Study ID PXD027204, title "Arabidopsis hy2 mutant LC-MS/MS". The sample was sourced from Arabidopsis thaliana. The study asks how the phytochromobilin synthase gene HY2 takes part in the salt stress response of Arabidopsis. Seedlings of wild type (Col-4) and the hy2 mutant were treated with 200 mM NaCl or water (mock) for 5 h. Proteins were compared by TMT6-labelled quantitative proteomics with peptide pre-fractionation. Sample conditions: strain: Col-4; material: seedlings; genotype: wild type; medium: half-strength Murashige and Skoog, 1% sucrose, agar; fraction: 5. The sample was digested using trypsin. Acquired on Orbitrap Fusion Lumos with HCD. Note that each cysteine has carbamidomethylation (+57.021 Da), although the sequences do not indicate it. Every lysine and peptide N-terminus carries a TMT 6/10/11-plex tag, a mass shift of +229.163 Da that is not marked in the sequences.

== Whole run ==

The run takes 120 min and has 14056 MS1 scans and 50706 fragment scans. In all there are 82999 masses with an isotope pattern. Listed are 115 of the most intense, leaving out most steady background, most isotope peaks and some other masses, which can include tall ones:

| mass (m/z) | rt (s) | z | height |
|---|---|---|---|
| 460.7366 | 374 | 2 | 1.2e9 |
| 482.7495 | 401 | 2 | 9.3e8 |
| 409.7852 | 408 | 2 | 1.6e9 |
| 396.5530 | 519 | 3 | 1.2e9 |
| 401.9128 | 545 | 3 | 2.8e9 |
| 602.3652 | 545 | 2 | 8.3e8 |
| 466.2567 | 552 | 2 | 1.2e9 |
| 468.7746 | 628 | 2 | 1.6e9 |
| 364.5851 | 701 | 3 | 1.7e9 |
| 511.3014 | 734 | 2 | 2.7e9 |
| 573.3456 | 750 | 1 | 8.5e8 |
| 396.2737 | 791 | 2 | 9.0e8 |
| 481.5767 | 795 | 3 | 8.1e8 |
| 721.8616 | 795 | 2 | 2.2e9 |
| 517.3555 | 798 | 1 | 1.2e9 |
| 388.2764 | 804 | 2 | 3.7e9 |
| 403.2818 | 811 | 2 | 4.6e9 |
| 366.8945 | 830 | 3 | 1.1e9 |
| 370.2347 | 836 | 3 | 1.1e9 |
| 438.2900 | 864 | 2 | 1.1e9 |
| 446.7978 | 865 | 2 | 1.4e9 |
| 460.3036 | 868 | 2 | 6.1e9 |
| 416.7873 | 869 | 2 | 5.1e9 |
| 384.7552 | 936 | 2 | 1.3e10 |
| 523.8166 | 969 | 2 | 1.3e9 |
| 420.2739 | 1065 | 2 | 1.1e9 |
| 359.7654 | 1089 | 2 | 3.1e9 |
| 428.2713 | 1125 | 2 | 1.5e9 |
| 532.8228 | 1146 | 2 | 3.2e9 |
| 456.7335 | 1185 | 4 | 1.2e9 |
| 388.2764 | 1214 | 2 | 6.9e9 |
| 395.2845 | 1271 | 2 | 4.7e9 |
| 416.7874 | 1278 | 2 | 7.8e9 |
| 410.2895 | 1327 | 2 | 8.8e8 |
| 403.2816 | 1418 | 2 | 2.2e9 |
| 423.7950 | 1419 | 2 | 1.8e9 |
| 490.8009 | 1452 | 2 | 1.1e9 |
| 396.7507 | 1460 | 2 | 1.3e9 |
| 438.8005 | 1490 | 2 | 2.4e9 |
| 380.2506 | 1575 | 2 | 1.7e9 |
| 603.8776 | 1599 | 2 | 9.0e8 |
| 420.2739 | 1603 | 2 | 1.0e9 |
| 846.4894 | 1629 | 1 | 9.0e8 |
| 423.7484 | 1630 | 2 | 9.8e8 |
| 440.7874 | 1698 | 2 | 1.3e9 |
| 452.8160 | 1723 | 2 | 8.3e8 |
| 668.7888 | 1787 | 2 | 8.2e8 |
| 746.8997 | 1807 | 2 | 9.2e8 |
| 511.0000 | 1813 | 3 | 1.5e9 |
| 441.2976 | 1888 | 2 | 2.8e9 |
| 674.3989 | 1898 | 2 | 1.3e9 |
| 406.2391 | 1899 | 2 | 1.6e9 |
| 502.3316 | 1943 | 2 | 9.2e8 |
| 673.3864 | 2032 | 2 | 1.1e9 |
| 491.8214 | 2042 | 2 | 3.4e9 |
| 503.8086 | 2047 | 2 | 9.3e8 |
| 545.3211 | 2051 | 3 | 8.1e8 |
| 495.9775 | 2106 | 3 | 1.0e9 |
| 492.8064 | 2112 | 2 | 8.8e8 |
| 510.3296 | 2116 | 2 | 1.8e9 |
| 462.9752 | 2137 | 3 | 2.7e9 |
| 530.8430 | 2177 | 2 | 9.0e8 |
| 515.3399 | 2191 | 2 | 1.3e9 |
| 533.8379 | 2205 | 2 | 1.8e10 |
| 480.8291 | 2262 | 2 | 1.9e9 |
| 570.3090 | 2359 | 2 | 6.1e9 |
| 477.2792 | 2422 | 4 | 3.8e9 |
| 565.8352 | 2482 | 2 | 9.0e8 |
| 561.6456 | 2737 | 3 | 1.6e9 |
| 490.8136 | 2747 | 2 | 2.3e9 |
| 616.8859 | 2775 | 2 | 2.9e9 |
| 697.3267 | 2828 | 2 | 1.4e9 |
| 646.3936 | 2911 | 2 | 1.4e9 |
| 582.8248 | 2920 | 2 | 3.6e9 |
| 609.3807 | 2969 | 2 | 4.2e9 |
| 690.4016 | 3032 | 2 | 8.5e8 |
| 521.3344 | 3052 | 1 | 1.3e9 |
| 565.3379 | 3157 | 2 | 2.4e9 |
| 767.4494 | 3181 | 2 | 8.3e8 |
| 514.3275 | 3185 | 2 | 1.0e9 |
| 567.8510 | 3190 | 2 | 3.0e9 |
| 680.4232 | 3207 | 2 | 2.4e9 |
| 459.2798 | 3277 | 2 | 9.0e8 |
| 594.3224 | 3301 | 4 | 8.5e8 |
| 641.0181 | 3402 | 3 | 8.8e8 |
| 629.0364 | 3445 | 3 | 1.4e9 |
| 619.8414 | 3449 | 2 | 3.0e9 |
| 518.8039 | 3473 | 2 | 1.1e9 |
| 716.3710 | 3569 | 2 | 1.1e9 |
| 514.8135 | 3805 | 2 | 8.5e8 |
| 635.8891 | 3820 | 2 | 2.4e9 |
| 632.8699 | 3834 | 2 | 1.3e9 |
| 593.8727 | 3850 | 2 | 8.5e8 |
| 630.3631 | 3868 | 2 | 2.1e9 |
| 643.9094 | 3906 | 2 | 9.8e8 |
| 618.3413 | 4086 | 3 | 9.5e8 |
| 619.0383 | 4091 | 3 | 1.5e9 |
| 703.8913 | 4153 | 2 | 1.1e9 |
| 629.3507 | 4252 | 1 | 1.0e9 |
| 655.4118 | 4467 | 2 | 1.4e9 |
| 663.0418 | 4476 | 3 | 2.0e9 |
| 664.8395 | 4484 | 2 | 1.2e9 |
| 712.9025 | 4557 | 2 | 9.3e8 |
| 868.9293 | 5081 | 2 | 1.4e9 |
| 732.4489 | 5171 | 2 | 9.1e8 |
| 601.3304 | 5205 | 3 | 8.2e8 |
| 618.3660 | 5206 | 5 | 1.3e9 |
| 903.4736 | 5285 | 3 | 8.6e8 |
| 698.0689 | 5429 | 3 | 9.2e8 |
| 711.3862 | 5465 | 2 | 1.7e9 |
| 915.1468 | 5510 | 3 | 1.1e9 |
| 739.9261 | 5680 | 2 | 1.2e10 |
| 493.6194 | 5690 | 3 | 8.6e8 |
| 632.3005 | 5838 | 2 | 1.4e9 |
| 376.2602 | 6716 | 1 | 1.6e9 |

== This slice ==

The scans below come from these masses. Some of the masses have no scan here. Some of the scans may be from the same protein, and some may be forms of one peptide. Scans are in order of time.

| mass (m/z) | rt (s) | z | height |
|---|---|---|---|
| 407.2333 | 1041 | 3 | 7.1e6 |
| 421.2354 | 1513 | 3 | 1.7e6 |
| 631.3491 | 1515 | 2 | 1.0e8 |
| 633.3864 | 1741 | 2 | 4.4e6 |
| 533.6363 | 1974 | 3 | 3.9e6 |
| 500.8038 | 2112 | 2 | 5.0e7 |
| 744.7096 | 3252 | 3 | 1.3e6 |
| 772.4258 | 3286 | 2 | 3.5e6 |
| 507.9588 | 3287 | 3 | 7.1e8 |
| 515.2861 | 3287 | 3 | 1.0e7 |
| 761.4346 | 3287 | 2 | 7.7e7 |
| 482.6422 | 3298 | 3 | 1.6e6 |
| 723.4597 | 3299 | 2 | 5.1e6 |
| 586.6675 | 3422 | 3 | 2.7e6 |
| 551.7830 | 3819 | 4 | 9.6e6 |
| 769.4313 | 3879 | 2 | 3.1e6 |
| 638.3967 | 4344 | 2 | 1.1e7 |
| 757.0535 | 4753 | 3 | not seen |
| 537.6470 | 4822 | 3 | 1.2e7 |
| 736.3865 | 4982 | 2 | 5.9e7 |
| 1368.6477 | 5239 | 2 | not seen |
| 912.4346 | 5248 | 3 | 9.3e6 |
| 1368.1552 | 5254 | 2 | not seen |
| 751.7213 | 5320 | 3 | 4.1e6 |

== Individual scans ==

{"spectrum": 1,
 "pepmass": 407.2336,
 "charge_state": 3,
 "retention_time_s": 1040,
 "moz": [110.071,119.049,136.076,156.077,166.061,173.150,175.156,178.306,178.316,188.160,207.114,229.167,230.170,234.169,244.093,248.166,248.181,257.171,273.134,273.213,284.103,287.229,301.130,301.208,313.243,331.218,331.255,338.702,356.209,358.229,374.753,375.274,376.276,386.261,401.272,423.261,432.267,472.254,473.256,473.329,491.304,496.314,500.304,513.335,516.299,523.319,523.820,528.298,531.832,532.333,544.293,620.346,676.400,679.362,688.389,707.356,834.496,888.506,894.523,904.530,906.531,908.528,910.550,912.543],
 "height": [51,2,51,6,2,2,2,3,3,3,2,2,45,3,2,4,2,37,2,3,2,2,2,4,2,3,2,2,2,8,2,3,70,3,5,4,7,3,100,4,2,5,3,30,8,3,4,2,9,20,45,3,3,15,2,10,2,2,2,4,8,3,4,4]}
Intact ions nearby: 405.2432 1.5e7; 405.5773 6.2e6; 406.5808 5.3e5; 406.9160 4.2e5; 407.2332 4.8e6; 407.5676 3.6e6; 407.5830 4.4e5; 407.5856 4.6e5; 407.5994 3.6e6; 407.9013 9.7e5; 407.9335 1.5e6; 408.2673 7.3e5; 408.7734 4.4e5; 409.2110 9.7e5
Matched peaks: 110.071 is imm. H, 136.076 is imm. Y, 230.170 is intact tag, 244.093 is int GN[+0.9840]A, 257.171 is y2++, 273.134 is int YH-CO, 273.213 is a1, 301.130 is int YH, 301.208 is b1, 338.702 is y3++, 358.229 is b2, 376.276 is y1, 473.256 is b3, 496.314 is y2-NH3, 513.335 is y2, 516.299 is a4, 544.293 is b4, 676.400 is y3, 679.362 is a5, 707.356 is b5
Hits:
* AGN[+0.9840]AYHK - 0.99
From: Large ribosomal subunit protein uL2z (RPL8A, P46286) (or a close relative)

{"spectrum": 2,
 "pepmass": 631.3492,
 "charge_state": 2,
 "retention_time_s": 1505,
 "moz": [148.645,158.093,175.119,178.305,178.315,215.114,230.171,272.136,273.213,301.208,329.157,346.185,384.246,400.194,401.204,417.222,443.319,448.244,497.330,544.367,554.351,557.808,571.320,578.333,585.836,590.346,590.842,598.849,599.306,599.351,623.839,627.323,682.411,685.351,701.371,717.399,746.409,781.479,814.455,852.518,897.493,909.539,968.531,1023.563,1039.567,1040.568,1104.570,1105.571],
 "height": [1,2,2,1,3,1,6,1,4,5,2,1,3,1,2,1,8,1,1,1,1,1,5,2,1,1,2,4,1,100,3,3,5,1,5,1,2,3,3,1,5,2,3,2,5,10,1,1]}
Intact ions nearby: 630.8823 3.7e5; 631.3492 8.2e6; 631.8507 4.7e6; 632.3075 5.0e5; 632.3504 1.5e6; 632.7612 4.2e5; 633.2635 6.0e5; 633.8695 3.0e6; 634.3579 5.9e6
Matched peaks: 158.093 is y1-NH3, 175.119 is y1, 215.114 is y2-NH3, 230.171 is intact tag, 272.136 is y3-NH3, 273.213 is a1, 301.208 is b1, 329.157 is y4-NH3, 346.185 is y4, 384.246 is b2-CH4SO, 400.194 is y5-NH3, 417.222 is y5, 448.244 is b2, 497.330 is b3-CH4SO, 554.351 is b4-CH4SO, 599.351 is parent-CH4SO++, 627.323 is y7-NH3, 682.411 is b5-CH4SO, 701.371 is y8, 746.409 is b5, 781.479 is b6-CH4SO, 814.455 is y9, 852.518 is b7-CH4SO, 897.493 is y10-CH4SO, 909.539 is b8-CH4SO
Hits:
* AM[+15.9949]IGQVAGGGR - 0.99
From: Large ribosomal subunit protein uL2z (RPL8A, P46286) (or a close relative)

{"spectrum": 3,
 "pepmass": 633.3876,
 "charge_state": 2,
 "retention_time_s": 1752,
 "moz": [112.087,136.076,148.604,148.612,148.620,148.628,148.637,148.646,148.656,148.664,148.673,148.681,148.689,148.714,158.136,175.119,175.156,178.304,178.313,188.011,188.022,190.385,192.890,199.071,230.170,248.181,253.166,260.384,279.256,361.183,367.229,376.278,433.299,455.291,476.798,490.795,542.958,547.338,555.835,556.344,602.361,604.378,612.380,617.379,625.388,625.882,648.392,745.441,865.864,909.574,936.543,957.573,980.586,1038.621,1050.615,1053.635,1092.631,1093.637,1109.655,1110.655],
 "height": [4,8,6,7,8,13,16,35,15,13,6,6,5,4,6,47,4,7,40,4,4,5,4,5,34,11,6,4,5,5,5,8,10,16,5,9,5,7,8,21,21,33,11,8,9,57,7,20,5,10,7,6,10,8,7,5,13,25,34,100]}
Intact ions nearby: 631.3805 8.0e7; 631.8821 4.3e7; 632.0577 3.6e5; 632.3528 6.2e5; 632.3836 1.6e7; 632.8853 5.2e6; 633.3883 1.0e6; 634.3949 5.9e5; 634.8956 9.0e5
Matched peaks: none made
Hits: not identified

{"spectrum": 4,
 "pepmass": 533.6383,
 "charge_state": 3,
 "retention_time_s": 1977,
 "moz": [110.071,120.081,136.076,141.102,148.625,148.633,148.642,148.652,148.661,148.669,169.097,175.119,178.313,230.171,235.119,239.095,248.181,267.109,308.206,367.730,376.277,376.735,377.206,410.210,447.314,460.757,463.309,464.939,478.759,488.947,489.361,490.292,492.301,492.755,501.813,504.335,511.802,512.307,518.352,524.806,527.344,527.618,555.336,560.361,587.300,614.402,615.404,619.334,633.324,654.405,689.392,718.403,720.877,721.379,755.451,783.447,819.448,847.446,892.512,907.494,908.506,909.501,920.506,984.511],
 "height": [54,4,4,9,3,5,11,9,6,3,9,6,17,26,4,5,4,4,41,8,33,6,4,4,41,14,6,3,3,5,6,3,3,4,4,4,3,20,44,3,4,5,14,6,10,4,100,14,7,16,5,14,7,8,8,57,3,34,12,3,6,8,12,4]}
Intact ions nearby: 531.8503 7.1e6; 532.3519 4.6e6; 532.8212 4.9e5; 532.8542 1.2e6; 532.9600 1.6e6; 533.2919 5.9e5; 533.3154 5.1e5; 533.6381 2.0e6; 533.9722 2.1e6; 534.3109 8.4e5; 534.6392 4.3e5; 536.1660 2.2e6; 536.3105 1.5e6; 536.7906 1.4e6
Matched peaks: 110.071 is imm. H, 141.102 is int PA-CO, 169.097 is int PA, 230.171 is intact tag, 235.119 is int HP, 267.109 is int EH, 308.206 is y4++, 376.277 is y1, 376.735 is y5++, 377.206 is b1, 447.314 is y2, 490.292 is b2, 492.755 is b6++, 512.307 is parent-CH4SO+++, 518.352 is y3, 555.336 is b3-CH4SO, 615.404 is y4, 619.334 is b3, 654.405 is b4-CH4SO, 718.403 is b4, 783.447 is b5-CH4SO, 819.448 is a5, 847.446 is b5, 920.506 is b6-CH4SO, 984.511 is b6
Hits:
* M[+15.9949]LEVEHPAAK - 0.99
From: T-complex protein 1 subunit alpha (CCT1, P28769)

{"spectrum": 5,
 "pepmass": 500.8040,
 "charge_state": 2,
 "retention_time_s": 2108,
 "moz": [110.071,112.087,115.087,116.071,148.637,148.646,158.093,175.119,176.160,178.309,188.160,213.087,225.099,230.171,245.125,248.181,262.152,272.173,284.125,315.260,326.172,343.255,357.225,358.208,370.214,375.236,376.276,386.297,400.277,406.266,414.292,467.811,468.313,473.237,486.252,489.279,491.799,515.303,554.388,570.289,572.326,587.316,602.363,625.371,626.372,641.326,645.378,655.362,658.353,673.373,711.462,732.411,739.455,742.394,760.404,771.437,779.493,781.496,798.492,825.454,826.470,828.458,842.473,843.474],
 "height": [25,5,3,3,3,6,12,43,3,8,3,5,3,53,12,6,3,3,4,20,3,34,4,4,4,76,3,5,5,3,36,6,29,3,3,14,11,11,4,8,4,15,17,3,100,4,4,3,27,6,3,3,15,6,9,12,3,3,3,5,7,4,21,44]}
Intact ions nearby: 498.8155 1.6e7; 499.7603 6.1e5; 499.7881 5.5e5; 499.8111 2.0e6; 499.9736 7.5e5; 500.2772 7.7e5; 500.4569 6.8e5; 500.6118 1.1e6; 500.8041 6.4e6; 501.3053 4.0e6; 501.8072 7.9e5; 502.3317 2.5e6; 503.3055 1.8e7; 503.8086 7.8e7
Matched peaks: 112.087 is imm. R-NH3, 158.093 is y1-NH3, 175.119 is y1, 213.087 is int PD, 230.171 is intact tag, 245.125 is y2-NH3, 262.152 is y2, 284.125 is int APD, 315.260 is a1, 326.172 is int PDL, 343.255 is b1, 357.225 is y3-H2O, 358.208 is y3-NH3, 375.236 is y3, 386.297 is a2, 414.292 is b2, 473.237 is y4-NH3, 491.799 is parent-H2O++, 570.289 is y5-NH3, 587.316 is y5, 626.372 is b4, 641.326 is y6-NH3, 658.353 is y6, 711.462 is a5, 739.455 is b5
Hits:
* IAPDLSR - 0.98
From: Dihydroorotate dehydrogenase (quinone), mitochondrial (PYRD, P32746)
Looks chimeric with: GLDGTSHLSNIR (3+), giving 400.277 is b2, 489.279 is y4, 515.303 is b3, 572.326 is b4, 602.363 is y5, 673.373 is b5, 760.404 is b6

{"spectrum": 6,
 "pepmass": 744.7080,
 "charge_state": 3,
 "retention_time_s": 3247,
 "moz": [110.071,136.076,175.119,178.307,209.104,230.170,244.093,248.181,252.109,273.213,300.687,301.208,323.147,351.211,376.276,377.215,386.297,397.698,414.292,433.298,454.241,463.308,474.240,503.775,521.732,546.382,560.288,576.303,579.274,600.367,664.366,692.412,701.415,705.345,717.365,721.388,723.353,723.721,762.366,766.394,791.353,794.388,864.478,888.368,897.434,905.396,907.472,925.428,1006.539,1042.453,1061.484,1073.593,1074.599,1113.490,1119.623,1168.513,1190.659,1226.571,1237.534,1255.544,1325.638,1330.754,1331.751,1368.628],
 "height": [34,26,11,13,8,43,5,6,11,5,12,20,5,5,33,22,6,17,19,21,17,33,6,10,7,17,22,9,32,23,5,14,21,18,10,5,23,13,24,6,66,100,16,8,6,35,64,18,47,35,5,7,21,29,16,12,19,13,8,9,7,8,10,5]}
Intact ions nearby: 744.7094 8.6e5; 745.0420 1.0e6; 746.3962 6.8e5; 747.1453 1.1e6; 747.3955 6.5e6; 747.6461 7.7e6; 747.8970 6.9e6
Matched peaks: 110.071 is imm. H, 136.076 is imm. Y, 175.119 is y1, 209.104 is int AH, 230.170 is intact tag, 252.109 is int HN, 273.213 is a1, 301.208 is b1, 323.147 is int AHN, 377.215 is y3, 521.732 is y9++, 560.288 is b4, 579.274 is y5, 664.366 is b11++, 705.345 is b5-H2O, 721.388 is b12++, 723.353 is b5, 766.394 is a6, 791.353 is y7, 794.388 is b6, 888.368 is y8-NH3, 905.396 is y8, 907.472 is b7, 1006.539 is b8, 1042.453 is y9, 1113.490 is y10, 1119.623 is b9, 1190.659 is b10, 1226.571 is y11, 1325.638 is y12
Hits:
* ASGDYAIVIAHNPDSDTTR - 0.99
From: Large ribosomal subunit protein uL2z (RPL8A, P46286)

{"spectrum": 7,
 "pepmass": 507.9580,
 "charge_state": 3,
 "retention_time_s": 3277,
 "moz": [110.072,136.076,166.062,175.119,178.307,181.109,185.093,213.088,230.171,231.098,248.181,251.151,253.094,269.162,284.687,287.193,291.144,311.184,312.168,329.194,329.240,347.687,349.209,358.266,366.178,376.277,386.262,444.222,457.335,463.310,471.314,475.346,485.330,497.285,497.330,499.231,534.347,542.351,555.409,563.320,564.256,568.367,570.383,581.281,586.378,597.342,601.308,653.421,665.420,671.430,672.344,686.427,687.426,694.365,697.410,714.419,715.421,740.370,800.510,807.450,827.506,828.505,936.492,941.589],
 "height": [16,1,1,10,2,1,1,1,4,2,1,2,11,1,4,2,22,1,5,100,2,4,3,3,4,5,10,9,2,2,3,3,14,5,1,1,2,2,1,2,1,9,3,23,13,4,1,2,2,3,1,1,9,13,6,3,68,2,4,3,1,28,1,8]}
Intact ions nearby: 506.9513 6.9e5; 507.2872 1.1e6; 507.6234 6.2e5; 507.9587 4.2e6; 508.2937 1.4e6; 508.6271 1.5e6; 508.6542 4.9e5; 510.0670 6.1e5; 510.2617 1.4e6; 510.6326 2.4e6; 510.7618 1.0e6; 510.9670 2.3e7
Matched peaks: 110.072 is imm. H, 175.119 is y1, 185.093 is int DP-CO, 213.088 is int DP, 230.171 is intact tag, 231.098 is int TE, 251.151 is int IH, 253.094 is int HD, 287.193 is b1, 291.144 is y5++, 311.184 is y3-H2O, 312.168 is y3-NH3, 329.194 is y3, 347.687 is y6++, 358.266 is a2, 366.178 is int IHD, 386.262 is b2, 444.222 is y4, 457.335 is a3, 485.330 is b3, 564.256 is y5-NH3, 568.367 is b4-H2O, 581.281 is y5, 586.378 is b4, 597.342 is b9++, 687.426 is a5, 694.365 is y6, 697.410 is b5-H2O, 715.421 is b5, 800.510 is a6, 807.450 is y7, 828.505 is b6, 936.492 is y8, 941.589 is b7
Hits:
* GVVTEIIHDPGR - 0.99
From: Large ribosomal subunit protein uL2z (RPL8A, P46286) (or a close relative)

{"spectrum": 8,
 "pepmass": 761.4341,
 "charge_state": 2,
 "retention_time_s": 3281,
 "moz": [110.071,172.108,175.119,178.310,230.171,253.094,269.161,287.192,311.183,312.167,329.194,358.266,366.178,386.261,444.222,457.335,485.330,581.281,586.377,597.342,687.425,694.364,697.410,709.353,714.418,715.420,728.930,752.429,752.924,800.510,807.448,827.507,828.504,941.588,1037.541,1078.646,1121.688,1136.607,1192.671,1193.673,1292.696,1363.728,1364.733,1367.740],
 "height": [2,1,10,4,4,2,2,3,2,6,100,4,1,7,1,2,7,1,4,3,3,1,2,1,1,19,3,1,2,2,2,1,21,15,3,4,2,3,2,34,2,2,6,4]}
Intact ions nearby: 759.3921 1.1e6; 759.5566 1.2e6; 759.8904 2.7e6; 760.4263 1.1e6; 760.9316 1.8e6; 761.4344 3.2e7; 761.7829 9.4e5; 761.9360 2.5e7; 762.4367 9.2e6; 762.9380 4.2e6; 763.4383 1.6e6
The same neutral mass as scan 7, in a different charge state and at about the same time. The peaks in common include scan 7's b7, b9++, y1, y3, y4, y5, y6 and y7.
Matched peaks: 110.071 is imm. H, 175.119 is y1, 230.171 is intact tag, 253.094 is int HD, 287.192 is b1, 311.183 is y3-H2O, 312.167 is y3-NH3, 329.194 is y3, 358.266 is a2, 366.178 is int IHD, 386.261 is b2, 444.222 is y4, 457.335 is a3, 485.330 is b3, 581.281 is y5, 586.377 is b4, 597.342 is b9++, 687.425 is a5, 694.364 is y6, 697.410 is b5-H2O, 715.420 is b5, 752.429 is parent-H2O++, 752.924 is parent-NH3++, 800.510 is a6, 807.448 is y7, 828.504 is b6, 941.588 is b7, 1037.541 is y9, 1078.646 is b8, 1136.607 is y10, 1193.673 is b9
Hits:
* GVVTEIIHDPGR - 0.99
From: Large ribosomal subunit protein uL2z (RPL8A, P46286) (or a close relative)

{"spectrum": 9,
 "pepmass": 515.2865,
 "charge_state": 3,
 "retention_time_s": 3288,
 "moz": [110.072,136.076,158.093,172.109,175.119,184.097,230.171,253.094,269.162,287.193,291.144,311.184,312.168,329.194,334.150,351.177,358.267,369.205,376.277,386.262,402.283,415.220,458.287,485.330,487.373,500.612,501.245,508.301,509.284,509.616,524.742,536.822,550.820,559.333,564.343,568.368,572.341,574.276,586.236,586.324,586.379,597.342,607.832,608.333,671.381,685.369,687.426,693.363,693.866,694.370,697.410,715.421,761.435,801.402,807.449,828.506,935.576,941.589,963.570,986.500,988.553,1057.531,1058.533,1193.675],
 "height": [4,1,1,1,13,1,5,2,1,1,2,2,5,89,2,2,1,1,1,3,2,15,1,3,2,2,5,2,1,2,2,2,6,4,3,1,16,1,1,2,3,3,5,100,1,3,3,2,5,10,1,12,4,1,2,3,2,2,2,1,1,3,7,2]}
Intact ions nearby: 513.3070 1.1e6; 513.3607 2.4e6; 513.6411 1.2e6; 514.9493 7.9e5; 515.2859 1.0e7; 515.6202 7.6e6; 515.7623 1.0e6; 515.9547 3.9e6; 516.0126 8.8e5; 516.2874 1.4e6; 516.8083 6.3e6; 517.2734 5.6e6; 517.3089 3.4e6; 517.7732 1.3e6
Against scan 8, the neutral mass is about 21.98 Da heavier. Shared peaks include that scan's b1, b2, b3, b4, y1, y3, y6 and y7. Shifted by that mass, divided by the ion's charge: that scan's b7 to 963.570, b9++ to 608.333.
Matched peaks: 110.072 is imm. H, 158.093 is y1-NH3, 175.119 is y1, 230.171 is intact tag, 253.094 is int HD, 287.193 is b1, 291.144 is y5++, 311.184 is y3-H2O, 312.168 is y3-NH3, 329.194 is y3, 358.267 is a2, 386.262 is b2, 485.330 is b3, 509.284 is parent-H2O+++, 509.616 is parent-NH3+++, 550.820 is b8++, 568.368 is b4-H2O, 586.379 is b4, 608.333 is b9++, 685.369 is b11++, 694.370 is y6, 807.449 is y7, 935.576 is a7, 963.570 is b7
Hits:
* GVVTEIIHDPGR with a sodium ion in place of a proton (+21.982 Da) (unlocalised) - 0.90
From: Large ribosomal subunit protein uL2z (RPL8A, P46286) (or a close relative)

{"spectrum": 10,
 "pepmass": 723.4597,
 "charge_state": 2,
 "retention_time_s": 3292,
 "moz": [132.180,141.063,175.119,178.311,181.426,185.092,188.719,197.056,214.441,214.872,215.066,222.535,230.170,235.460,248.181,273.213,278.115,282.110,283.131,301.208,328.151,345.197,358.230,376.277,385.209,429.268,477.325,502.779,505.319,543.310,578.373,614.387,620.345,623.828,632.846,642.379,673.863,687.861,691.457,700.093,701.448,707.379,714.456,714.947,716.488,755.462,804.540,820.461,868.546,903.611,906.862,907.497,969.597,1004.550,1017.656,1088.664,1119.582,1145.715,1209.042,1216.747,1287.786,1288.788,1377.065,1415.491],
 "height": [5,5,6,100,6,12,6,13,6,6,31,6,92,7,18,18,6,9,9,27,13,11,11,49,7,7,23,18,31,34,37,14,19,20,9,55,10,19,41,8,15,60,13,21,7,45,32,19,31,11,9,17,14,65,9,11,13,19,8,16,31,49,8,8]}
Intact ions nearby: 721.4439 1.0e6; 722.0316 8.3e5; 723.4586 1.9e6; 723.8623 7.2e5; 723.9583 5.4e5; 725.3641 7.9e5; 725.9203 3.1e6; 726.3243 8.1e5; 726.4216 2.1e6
Matched peaks: 230.170 is intact tag, 273.213 is a1, 301.208 is b1, 358.230 is b2, 376.277 is y1, 429.268 is b3, 477.325 is y2, 543.310 is b4, 578.373 is y3, 614.387 is a5, 642.379 is b5, 691.457 is y4, 714.456 is parent-H2O++, 714.947 is parent-NH3++, 755.462 is b6, 804.540 is y5, 868.546 is b7, 903.611 is y6, 969.597 is b8, 1017.656 is y7, 1145.715 is y9
Hits:
* AGANVILTTK - 0.99
From: T-complex protein 1 subunit alpha (CCT1, P28769)

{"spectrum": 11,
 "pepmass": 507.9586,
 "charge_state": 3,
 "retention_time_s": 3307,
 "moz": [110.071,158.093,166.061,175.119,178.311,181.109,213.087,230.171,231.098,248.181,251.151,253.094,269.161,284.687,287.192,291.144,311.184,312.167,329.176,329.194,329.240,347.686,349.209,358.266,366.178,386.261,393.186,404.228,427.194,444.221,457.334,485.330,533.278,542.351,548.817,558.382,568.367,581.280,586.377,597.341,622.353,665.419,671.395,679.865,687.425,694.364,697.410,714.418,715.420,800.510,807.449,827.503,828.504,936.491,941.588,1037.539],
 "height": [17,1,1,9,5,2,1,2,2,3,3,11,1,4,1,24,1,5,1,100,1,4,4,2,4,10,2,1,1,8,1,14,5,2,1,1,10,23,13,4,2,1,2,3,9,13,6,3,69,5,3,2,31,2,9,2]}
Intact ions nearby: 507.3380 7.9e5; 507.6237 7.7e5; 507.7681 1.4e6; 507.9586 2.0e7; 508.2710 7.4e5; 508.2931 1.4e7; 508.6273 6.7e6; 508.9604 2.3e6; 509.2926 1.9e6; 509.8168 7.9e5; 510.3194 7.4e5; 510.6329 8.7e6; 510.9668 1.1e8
Same neutral mass as scan 8, in a different charge state and at about the same time. The peaks in common include scan 8's b9++, y1, y3, y4, y5, y6, y7 and y9.
Matched peaks: 110.071 is imm. H, 158.093 is y1-NH3, 175.119 is y1, 213.087 is int DP, 230.171 is intact tag, 231.098 is int TE, 251.151 is int IH, 253.094 is int HD, 287.192 is b1, 291.144 is y5++, 311.184 is y3-H2O, 312.167 is y3-NH3, 329.194 is y3, 347.686 is y6++, 358.266 is a2, 366.178 is int IHD, 386.261 is b2, 404.228 is y7++, 427.194 is y4-NH3, 444.221 is y4, 457.334 is a3, 485.330 is b3, 558.382 is a4, 568.367 is b4-H2O, 581.280 is y5, 586.377 is b4, 597.341 is b9++, 687.425 is a5, 694.364 is y6, 697.410 is b5-H2O, 715.420 is b5, 800.510 is a6, 807.449 is y7, 828.504 is b6, 936.491 is y8, 941.588 is b7, 1037.539 is y9
Hits:
* GVVTEIIHDPGR - 0.99
From: Large ribosomal subunit protein uL2z (RPL8A, P46286) (or a close relative)

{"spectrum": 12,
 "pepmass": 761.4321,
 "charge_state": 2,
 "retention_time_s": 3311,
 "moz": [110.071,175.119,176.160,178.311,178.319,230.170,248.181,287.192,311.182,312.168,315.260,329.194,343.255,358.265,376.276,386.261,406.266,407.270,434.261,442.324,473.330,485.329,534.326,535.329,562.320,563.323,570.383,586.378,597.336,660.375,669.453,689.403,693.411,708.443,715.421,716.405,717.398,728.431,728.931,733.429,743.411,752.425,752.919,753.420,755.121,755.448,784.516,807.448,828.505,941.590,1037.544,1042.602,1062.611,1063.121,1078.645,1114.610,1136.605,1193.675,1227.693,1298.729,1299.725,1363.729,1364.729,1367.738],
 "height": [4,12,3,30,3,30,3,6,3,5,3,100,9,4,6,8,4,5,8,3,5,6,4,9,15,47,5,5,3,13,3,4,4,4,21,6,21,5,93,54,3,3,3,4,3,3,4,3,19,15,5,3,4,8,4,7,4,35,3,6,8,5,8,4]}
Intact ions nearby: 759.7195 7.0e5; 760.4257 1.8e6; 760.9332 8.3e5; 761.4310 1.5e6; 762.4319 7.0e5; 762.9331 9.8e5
Same neutral mass as scan 7, at another charge. The peaks in common include scan 7's b4, b5, b6, b7, b9++, y1, y3 and y7.
Matched peaks: 110.071 is imm. H, 175.119 is y1, 230.170 is intact tag, 287.192 is b1, 311.182 is y3-H2O, 312.168 is y3-NH3, 329.194 is y3, 358.265 is a2, 386.261 is b2, 485.329 is b3, 586.378 is b4, 597.336 is b9++, 715.421 is b5, 752.425 is parent-H2O++, 752.919 is parent-NH3++, 753.420 is parent-NH3++ isotope, 807.448 is y7, 828.505 is b6, 941.590 is b7, 1037.544 is y9, 1078.645 is b8, 1136.605 is y10, 1193.675 is b9
Hits:
* GVVTEIIHDPGR - 0.99
From: Large ribosomal subunit protein uL2z (RPL8A, P46286) (or a close relative)

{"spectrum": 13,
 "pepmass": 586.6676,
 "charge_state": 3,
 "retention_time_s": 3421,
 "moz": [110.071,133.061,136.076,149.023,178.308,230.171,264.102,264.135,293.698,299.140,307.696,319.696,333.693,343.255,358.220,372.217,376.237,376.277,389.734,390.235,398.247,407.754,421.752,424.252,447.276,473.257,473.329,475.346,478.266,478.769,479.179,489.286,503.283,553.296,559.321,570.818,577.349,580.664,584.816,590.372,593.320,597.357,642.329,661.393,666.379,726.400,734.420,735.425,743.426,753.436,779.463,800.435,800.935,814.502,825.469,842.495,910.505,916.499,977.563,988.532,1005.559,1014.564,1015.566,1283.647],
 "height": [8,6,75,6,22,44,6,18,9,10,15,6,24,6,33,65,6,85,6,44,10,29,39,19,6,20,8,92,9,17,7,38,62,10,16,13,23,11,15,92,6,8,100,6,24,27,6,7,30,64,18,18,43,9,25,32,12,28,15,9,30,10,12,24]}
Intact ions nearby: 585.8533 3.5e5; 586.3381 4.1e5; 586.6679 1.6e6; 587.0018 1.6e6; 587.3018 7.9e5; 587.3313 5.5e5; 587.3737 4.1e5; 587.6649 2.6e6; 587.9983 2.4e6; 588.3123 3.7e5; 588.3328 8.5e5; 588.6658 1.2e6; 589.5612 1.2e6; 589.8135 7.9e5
Matched peaks: 136.076 is imm. Y, 230.171 is intact tag, 307.696 is b3++, 372.217 is b4++, 376.277 is y1, 421.752 is b5++, 475.346 is y2, 503.283 is b6++, 580.664 is parent-H2O+++, 584.816 is b7++, 590.372 is y3, 597.357 is b3-NH3, 642.329 is b8++, 726.400 is b4-NH3, 735.425 is y4-H2O, 743.426 is b4, 753.436 is y4, 814.502 is a5, 825.469 is b5-NH3, 842.495 is b5, 916.499 is y5, 977.563 is a6, 988.532 is b6-NH3, 1005.559 is b6, 1015.566 is y6, 1283.647 is b8
Hits:
* RVEEVYYDVK - 0.99
From: hypothetical protein (AT9943_LOCUS8707, A0A7G2EDV1)

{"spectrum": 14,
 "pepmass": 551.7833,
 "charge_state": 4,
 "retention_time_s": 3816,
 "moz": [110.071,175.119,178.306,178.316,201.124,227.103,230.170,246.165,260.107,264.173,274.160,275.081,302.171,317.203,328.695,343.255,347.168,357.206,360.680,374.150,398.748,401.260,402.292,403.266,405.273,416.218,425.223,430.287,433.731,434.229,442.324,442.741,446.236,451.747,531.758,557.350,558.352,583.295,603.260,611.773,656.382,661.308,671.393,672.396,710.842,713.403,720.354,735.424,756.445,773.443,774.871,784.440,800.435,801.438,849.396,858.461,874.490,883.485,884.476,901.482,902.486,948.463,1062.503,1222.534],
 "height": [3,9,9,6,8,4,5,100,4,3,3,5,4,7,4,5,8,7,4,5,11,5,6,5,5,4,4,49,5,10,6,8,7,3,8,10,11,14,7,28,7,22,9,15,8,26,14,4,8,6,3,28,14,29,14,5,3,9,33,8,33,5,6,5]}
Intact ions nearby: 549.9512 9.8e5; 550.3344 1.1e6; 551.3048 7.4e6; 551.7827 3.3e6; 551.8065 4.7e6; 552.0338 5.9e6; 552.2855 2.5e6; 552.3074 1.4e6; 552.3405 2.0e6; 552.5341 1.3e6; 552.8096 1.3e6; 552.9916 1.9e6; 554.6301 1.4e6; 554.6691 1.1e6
Matched peaks: 110.071 is imm. H, 175.119 is y1, 230.170 is intact tag, 317.203 is b1, 347.168 is y3, 360.680 is y6++, 374.150 is int VCN, 402.292 is a2, 430.287 is b2, 446.236 is y4, 531.758 is y9++, 583.295 is y5, 603.260 is y10-NH3++, 611.773 is y10++, 656.382 is b4, 661.308 is y11++, 710.842 is y12++, 713.403 is b5, 720.354 is y6, 756.445 is a6, 774.871 is y14++, 784.440 is b6, 849.396 is y7, 948.463 is y8, 1062.503 is y9, 1222.534 is y10
Hits:
* SIPEGAVVCNVEHHVGDR - 0.99
From: Large ribosomal subunit protein uL2z (RPL8A, P46286)

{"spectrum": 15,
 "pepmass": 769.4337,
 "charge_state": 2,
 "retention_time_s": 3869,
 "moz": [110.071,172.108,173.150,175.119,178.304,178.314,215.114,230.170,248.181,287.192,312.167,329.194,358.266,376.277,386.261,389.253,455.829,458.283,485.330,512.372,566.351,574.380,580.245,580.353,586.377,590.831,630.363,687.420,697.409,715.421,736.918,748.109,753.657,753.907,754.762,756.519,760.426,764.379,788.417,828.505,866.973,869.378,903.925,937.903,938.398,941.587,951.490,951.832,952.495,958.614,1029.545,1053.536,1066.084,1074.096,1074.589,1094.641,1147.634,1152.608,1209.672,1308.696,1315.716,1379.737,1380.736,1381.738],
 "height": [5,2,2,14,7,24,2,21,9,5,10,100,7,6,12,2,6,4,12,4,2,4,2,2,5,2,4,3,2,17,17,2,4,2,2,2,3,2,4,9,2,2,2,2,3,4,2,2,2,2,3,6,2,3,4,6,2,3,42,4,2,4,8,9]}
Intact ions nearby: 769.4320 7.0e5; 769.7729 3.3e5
Against scan 11, this peptide measures about 16.00 Da heavier. Recurring here: scan 11's b2, b3, b4, b5, b6, b7, y1 and y3. Moved by the same mass: that scan's y8 to 952.495, y9 to 1053.536.
Matched peaks: 110.071 is imm. H, 175.119 is y1, 215.114 is y2-NH3, 230.170 is intact tag, 287.192 is b1, 312.167 is y3-NH3, 329.194 is y3, 358.266 is a2, 386.261 is b2, 485.330 is b3, 580.245 is y5-NH3, 586.377 is b4, 697.409 is b5-H2O, 715.421 is b5, 760.426 is parent-H2O++, 828.505 is b6, 941.587 is b7, 952.495 is y8, 1053.536 is y9, 1094.641 is b8, 1152.608 is y10, 1209.672 is b9
Hits:
* GVVTEIIH[+15.9949]DPGR - 0.90
From: Large ribosomal subunit protein uL2z (RPL8A, P46286) (or a close relative)

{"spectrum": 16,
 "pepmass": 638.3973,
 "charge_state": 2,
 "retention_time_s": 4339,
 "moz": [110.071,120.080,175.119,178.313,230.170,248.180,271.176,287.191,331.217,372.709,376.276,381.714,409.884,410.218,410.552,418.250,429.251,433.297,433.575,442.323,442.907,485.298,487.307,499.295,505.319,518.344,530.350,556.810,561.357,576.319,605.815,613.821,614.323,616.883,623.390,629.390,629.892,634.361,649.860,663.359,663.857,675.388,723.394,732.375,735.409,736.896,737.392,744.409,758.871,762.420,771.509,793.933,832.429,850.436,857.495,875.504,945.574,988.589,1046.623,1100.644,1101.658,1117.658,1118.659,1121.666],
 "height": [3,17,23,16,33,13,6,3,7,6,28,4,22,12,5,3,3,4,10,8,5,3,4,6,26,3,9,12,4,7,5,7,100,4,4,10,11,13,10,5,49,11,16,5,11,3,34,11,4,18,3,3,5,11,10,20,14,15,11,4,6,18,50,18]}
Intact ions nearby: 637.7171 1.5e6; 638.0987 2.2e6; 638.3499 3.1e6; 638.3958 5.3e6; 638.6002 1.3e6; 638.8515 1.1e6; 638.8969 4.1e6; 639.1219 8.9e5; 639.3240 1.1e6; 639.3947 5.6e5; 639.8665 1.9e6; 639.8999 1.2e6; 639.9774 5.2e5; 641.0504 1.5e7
Matched peaks: 175.119 is y1, 230.170 is intact tag, 271.176 is y2-NH3, 331.217 is b1, 418.250 is b2, 576.319 is b4, 629.390 is parent-H2O++, 629.892 is parent-H2O++ isotope, 675.388 is b5, 744.409 is b6-H2O, 762.420 is b6, 771.509 is y7, 857.495 is b7-H2O, 875.504 is b7, 945.574 is y9, 988.589 is b8
Hits:
* TSSAVSLILR - 0.99
From: T-complex protein 1 subunit alpha (CCT1, P28769)

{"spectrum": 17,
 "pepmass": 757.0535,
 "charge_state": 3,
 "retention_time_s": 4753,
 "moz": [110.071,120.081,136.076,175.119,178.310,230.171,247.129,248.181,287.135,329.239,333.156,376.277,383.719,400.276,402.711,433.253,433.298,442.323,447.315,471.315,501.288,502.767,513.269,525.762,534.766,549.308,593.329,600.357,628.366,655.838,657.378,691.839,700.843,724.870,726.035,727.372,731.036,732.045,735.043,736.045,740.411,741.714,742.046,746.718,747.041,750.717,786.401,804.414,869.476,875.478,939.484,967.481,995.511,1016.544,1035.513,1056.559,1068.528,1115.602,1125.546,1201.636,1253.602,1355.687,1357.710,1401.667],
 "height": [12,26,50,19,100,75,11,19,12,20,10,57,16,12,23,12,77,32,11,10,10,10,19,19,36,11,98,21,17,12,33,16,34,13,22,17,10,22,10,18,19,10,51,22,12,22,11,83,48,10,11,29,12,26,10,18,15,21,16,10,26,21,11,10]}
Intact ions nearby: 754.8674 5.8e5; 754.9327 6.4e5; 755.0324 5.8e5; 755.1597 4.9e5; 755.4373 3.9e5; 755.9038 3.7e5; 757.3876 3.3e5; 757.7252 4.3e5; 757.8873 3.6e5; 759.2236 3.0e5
Matched peaks: 120.081 is imm. F, 136.076 is imm. Y, 230.171 is intact tag, 287.135 is int TGQ, 329.239 is b1, 333.156 is int GQF, 376.277 is y1, 400.276 is b2, 433.298 is y2, 471.315 is b3, 593.329 is y3, 600.357 is b4, 657.378 is b5, 740.411 is b6-CH4SO, 786.401 is b6-H2O, 804.414 is b6, 869.476 is y5, 939.484 is a7, 967.481 is b7, 1016.544 is y6, 1068.528 is b8, 1125.546 is b9, 1201.636 is y8, 1253.602 is b10
Hits:
* VAAEGM[+15.9949]YTGQFLYCGK - 0.99
From: Large ribosomal subunit protein uL2z (RPL8A, P46286) (or a close relative)

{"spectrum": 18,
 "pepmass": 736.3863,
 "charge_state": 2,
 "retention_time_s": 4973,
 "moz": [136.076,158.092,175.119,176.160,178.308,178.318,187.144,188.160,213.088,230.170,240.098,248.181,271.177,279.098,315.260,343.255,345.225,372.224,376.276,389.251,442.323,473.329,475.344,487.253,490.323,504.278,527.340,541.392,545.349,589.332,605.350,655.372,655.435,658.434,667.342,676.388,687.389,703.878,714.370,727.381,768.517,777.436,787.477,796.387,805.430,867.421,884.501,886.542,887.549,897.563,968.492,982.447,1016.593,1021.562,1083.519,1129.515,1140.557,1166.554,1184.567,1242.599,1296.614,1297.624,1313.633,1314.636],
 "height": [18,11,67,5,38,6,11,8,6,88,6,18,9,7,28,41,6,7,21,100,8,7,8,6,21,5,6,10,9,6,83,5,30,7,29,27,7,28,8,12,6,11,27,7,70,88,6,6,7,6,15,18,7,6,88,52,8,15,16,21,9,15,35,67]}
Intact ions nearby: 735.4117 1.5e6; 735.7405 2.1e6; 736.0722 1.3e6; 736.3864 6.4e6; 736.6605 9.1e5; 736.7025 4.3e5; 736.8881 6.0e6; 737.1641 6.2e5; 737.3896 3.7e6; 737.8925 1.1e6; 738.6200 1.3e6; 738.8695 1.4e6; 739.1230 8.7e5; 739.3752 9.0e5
Matched peaks: 136.076 is imm. Y, 158.092 is y1-NH3, 175.119 is y1, 230.170 is intact tag, 271.177 is y2-NH3, 279.098 is int YD, 315.260 is a1, 343.255 is b1, 372.224 is y3-NH3, 389.251 is y3, 487.253 is y4-NH3, 490.323 is b2, 504.278 is y4, 605.350 is b3, 667.342 is y5, 676.388 is b4, 727.381 is parent-H2O++, 777.436 is a5, 796.387 is y6, 805.430 is b5, 867.421 is y7, 968.492 is b6, 982.447 is y8, 1083.519 is b7, 1129.515 is y9, 1166.554 is b8-H2O, 1184.567 is b8
Hits:
* LFDAEYDTLR - 0.99
From: Glucan endo-1,3-beta-glucosidase 6 (At5g58090, Q93Z08)

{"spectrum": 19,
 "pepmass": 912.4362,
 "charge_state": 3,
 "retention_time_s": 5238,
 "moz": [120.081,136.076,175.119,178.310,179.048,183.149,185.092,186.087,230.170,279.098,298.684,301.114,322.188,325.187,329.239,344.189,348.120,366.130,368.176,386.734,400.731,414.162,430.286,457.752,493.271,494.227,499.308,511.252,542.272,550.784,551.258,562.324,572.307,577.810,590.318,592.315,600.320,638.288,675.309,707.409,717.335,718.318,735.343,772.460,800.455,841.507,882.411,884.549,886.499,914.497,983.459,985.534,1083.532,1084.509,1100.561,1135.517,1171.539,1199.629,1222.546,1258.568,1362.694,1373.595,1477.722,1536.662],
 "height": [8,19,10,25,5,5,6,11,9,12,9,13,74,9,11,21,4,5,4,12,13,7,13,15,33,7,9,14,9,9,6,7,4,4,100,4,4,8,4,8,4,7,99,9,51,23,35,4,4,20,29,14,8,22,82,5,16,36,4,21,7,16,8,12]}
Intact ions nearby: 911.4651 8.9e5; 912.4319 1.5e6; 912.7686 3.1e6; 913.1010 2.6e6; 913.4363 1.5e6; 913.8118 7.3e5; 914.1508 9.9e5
Matched peaks: 120.081 is imm. F, 136.076 is imm. Y, 175.119 is y1, 185.092 is int PS, 186.087 is int NA, 230.170 is intact tag, 279.098 is int YD, 301.114 is int NAD, 322.188 is y2, 325.187 is int PLN, 329.239 is b1, 348.120 is int YDS-H2O, 366.130 is int YDS, 368.176 is y7++, 414.162 is int PSGGD, 430.286 is b2, 511.252 is int PLNAD, 551.258 is y5, 562.324 is a3, 572.307 is b3-H2O, 590.318 is b3, 638.288 is y6, 717.335 is y7-H2O, 718.318 is y7-NH3, 735.343 is y7, 772.460 is a5, 800.455 is b5, 882.411 is y8, 886.499 is a6, 914.497 is b6, 983.459 is y9, 985.534 is b7, 1083.532 is b8-NH3, 1084.509 is y10, 1100.561 is b8, 1171.539 is y11, 1199.629 is b9, 1258.568 is y12, 1362.694 is b10, 1373.595 is y13, 1477.722 is b11, 1536.662 is y14
Hits:
* VTCPLNADVYDSSTTFPSGGDFR - 0.99
From: Glucan endo-1,3-beta-glucosidase 6 (At5g58090, Q93Z08)

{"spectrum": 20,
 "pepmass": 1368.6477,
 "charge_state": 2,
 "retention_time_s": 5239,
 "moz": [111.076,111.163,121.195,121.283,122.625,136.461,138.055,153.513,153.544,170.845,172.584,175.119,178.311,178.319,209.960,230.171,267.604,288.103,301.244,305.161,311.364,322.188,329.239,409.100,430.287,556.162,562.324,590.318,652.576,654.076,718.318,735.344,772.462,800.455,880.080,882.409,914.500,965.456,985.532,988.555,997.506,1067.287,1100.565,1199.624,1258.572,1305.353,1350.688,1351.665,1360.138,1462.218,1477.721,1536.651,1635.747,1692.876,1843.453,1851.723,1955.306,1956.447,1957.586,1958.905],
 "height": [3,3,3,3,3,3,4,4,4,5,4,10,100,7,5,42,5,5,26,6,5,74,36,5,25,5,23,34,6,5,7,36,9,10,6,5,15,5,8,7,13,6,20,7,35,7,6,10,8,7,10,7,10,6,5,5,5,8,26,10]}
Matched peaks: 175.119 is y1, 230.171 is intact tag, 301.244 is a1, 305.161 is y2-NH3, 322.188 is y2, 329.239 is b1, 430.287 is b2, 562.324 is a3, 590.318 is b3, 718.318 is y7-NH3, 735.344 is y7, 772.462 is a5, 800.455 is b5, 882.409 is y8, 914.500 is b6, 965.456 is y9-H2O, 985.532 is b7, 1100.565 is b8, 1199.624 is b9, 1258.572 is y12, 1477.721 is b11, 1536.651 is y14
Hits:
* VTCPLNADVYDSSTTFPSGGDFR via the M+1 peak - 0.99
From: Glucan endo-1,3-beta-glucosidase 6 (At5g58090, Q93Z08)

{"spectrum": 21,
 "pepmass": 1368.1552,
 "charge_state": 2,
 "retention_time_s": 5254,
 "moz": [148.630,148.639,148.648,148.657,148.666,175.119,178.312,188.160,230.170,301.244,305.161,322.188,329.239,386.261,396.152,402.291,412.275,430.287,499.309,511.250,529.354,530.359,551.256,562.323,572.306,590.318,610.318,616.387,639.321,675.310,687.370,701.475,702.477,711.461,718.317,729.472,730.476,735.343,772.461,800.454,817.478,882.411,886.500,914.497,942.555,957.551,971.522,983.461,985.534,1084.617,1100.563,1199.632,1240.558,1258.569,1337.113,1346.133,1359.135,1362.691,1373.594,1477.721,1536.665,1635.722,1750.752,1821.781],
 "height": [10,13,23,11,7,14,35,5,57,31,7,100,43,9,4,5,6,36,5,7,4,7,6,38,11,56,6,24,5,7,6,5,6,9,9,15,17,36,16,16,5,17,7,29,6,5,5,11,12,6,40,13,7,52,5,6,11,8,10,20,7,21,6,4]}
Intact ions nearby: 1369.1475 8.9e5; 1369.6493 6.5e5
The same neutral mass as scan 19, in a different charge state and at about the same time. Recurring here: that scan's y2, y5, y7, y8, y9, y12, y13 and y14.
Matched peaks: 175.119 is y1, 230.170 is intact tag, 301.244 is a1, 305.161 is y2-NH3, 322.188 is y2, 329.239 is b1, 402.291 is a2, 412.275 is b2-H2O, 430.287 is b2, 511.250 is int PLNAD, 551.256 is y5, 562.323 is a3, 572.306 is b3-H2O, 590.318 is b3, 610.318 is int PLNADV, 687.370 is b4, 718.317 is y7-NH3, 735.343 is y7, 772.461 is a5, 800.454 is b5, 882.411 is y8, 886.500 is a6, 914.497 is b6, 983.461 is y9, 985.534 is b7, 1100.563 is b8, 1199.632 is b9, 1240.558 is y12-H2O, 1258.569 is y12, 1359.135 is parent-H2O++, 1362.691 is b10, 1373.594 is y13, 1477.721 is b11, 1536.665 is y14, 1635.722 is y15, 1750.752 is y16, 1821.781 is y17
Hits:
* VTCPLNADVYDSSTTFPSGGDFR - 0.90
From: Glucan endo-1,3-beta-glucosidase 6 (At5g58090, Q93Z08)

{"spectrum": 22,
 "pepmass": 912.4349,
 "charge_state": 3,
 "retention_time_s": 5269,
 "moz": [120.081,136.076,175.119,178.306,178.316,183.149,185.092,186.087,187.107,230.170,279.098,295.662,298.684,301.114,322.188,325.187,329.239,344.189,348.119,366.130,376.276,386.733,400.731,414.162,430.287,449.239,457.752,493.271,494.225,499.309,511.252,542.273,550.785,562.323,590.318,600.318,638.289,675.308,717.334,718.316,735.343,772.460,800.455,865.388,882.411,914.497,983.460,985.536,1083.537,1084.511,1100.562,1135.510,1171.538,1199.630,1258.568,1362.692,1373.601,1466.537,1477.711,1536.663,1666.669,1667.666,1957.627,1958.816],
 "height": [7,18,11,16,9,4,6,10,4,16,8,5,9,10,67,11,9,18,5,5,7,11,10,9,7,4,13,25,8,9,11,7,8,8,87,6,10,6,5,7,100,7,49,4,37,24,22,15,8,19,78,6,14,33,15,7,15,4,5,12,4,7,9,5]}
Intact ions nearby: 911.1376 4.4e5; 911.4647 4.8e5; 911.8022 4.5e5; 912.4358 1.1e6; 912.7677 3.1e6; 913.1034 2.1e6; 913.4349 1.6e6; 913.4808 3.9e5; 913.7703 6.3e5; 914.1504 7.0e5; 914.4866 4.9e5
The same precursor as scan 19. The peaks in common include scan 19's y7, y8, y9, y10, y11, y12, y13 and y14.
Matched peaks: 120.081 is imm. F, 136.076 is imm. Y, 175.119 is y1, 185.092 is int PS, 186.087 is int NA, 230.170 is intact tag, 279.098 is int YD, 301.114 is int NAD, 322.188 is y2, 325.187 is int PLN, 329.239 is b1, 348.119 is int YDS-H2O, 366.130 is int YDS, 414.162 is int PSGGD, 430.287 is b2, 511.252 is int PLNAD, 562.323 is a3, 590.318 is b3, 638.289 is y6, 717.334 is y7-H2O, 718.316 is y7-NH3, 735.343 is y7, 772.460 is a5, 800.455 is b5, 865.388 is y8-NH3, 882.411 is y8, 914.497 is b6, 983.460 is y9, 985.536 is b7, 1083.537 is b8-NH3, 1084.511 is y10, 1100.562 is b8, 1171.538 is y11, 1199.630 is b9, 1258.568 is y12, 1362.692 is b10, 1373.601 is y13, 1477.711 is b11, 1536.663 is y14
Hits:
* VTCPLNADVYDSSTTFPSGGDFR - 0.99
From: Glucan endo-1,3-beta-glucosidase 6 (At5g58090, Q93Z08)

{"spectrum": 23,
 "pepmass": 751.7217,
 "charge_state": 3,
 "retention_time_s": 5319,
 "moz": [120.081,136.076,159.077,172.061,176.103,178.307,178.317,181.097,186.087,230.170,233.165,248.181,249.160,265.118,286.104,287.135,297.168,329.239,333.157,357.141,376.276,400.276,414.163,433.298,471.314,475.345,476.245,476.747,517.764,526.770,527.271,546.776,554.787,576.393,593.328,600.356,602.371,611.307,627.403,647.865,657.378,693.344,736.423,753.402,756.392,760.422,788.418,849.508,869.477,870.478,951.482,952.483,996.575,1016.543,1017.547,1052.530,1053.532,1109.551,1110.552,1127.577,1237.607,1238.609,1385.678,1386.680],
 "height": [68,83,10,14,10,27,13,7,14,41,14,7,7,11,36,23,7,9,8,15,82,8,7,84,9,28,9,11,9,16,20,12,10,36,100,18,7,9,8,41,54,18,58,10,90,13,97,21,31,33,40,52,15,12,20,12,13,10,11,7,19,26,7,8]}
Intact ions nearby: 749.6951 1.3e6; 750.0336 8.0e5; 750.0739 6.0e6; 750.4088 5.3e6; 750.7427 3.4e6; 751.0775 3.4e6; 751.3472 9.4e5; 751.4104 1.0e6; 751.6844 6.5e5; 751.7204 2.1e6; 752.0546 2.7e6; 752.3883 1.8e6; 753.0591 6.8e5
Against scan 17, the neutral mass is about 16.00 Da lighter. The peaks in common include scan 17's b3, b4, b5, y1, y2, y3, y5 and y6. Moved by the same mass: scan 17's b6 to 788.418, b7 to 951.482, b8 to 1052.530, b9 to 1109.551, b10 to 1237.607.
Matched peaks: 120.081 is imm. F, 136.076 is imm. Y, 159.077 is int TG, 186.087 is int GQ, 230.170 is intact tag, 265.118 is int YT, 287.135 is int TGQ, 297.168 is y3++, 329.239 is b1, 333.157 is int GQF, 376.276 is y1, 400.276 is b2, 433.298 is y2, 471.314 is b3, 593.328 is y3, 600.356 is b4, 657.378 is b5, 756.392 is y4, 760.422 is a6, 788.418 is b6, 869.477 is y5, 870.478 is y5 isotope, 951.482 is b7, 1016.543 is y6, 1052.530 is b8, 1053.532 is b8 isotope, 1109.551 is b9, 1110.552 is b9 isotope, 1127.577 is y7-NH3, 1237.607 is b10, 1238.609 is b10 isotope
Hits:
* VAAEGMYTGQFLYCGK - 0.99
From: Large ribosomal subunit protein uL2z (RPL8A, P46286) (or a close relative)

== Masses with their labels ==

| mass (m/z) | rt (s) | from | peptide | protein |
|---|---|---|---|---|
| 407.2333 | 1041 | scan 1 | AGN[+0.9840]AYHK | RPL8A (or a close relative) |
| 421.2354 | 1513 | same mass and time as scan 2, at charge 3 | AM[+15.9949]IGQVAGGGR | RPL8A (or a close relative) |
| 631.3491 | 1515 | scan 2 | AM[+15.9949]IGQVAGGGR | RPL8A (or a close relative) |
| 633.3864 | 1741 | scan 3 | not assigned | - |
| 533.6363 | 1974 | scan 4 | M[+15.9949]LEVEHPAAK | CCT1 |
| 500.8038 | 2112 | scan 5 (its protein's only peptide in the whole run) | IAPDLSR | PYRD (rests on one peptide) |
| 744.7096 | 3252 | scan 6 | ASGDYAIVIAHNPDSDTTR | RPL8A |
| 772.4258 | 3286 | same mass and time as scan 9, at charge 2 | GVVTEIIHDPGR with a sodium ion in place of a proton (+21.982 Da); the site is not settled | RPL8A (or a close relative) |
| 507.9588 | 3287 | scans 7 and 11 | GVVTEIIHDPGR | RPL8A (or a close relative) |
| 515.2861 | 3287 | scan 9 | GVVTEIIHDPGR with a sodium ion in place of a proton (+21.982 Da) (unlocalised) | RPL8A (or a close relative) |
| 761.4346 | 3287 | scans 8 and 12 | GVVTEIIHDPGR | RPL8A (or a close relative) |
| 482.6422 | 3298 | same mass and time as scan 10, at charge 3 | AGANVILTTK | CCT1 |
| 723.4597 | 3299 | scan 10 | AGANVILTTK | CCT1 |
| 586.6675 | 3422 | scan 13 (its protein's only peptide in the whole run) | RVEEVYYDVK | hypothetical protein (A0A7G2EDV1) (rests on one peptide) |
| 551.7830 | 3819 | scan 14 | SIPEGAVVCNVEHHVGDR | RPL8A |
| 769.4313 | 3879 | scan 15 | GVVTEIIH[+15.9949]DPGR | RPL8A (or a close relative) |
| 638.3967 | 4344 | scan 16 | TSSAVSLILR | CCT1 |
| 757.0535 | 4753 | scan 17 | VAAEGM[+15.9949]YTGQFLYCGK | RPL8A (or a close relative) |
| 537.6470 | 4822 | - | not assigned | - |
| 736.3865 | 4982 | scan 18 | LFDAEYDTLR | At5g58090 |
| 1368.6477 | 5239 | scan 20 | VTCPLNADVYDSSTTFPSGGDFR via the M+1 peak | At5g58090 |
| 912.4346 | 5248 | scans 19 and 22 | VTCPLNADVYDSSTTFPSGGDFR | At5g58090 |
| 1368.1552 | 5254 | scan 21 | VTCPLNADVYDSSTTFPSGGDFR | At5g58090 |
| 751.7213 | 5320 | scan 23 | VAAEGMYTGQFLYCGK | RPL8A (or a close relative) |

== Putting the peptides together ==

- Scans 1, 2, 6, 7, 8, 9, 11, 12, 14, 15, 17 and 23: 6 peptides of Large ribosomal subunit protein uL2z (RPL8A, P46286). These scans cover residues 43-54, 77-92, 106-123, 129-147, 164-174 and 182-188 of its 258 residues. 4 of the peptides could also come from a close relative.
- Scans 4, 10 and 16: 3 peptides of T-complex protein 1 subunit alpha (CCT1, P28769). These scans cover residues 67-76, 284-293 and 372-381 of its 545 residues.
- Scans 18, 19, 20, 21 and 22: 2 peptides of Glucan endo-1,3-beta-glucosidase 6 (At5g58090, Q93Z08). These scans cover residues 53-62 and 153-175 of its 477 residues.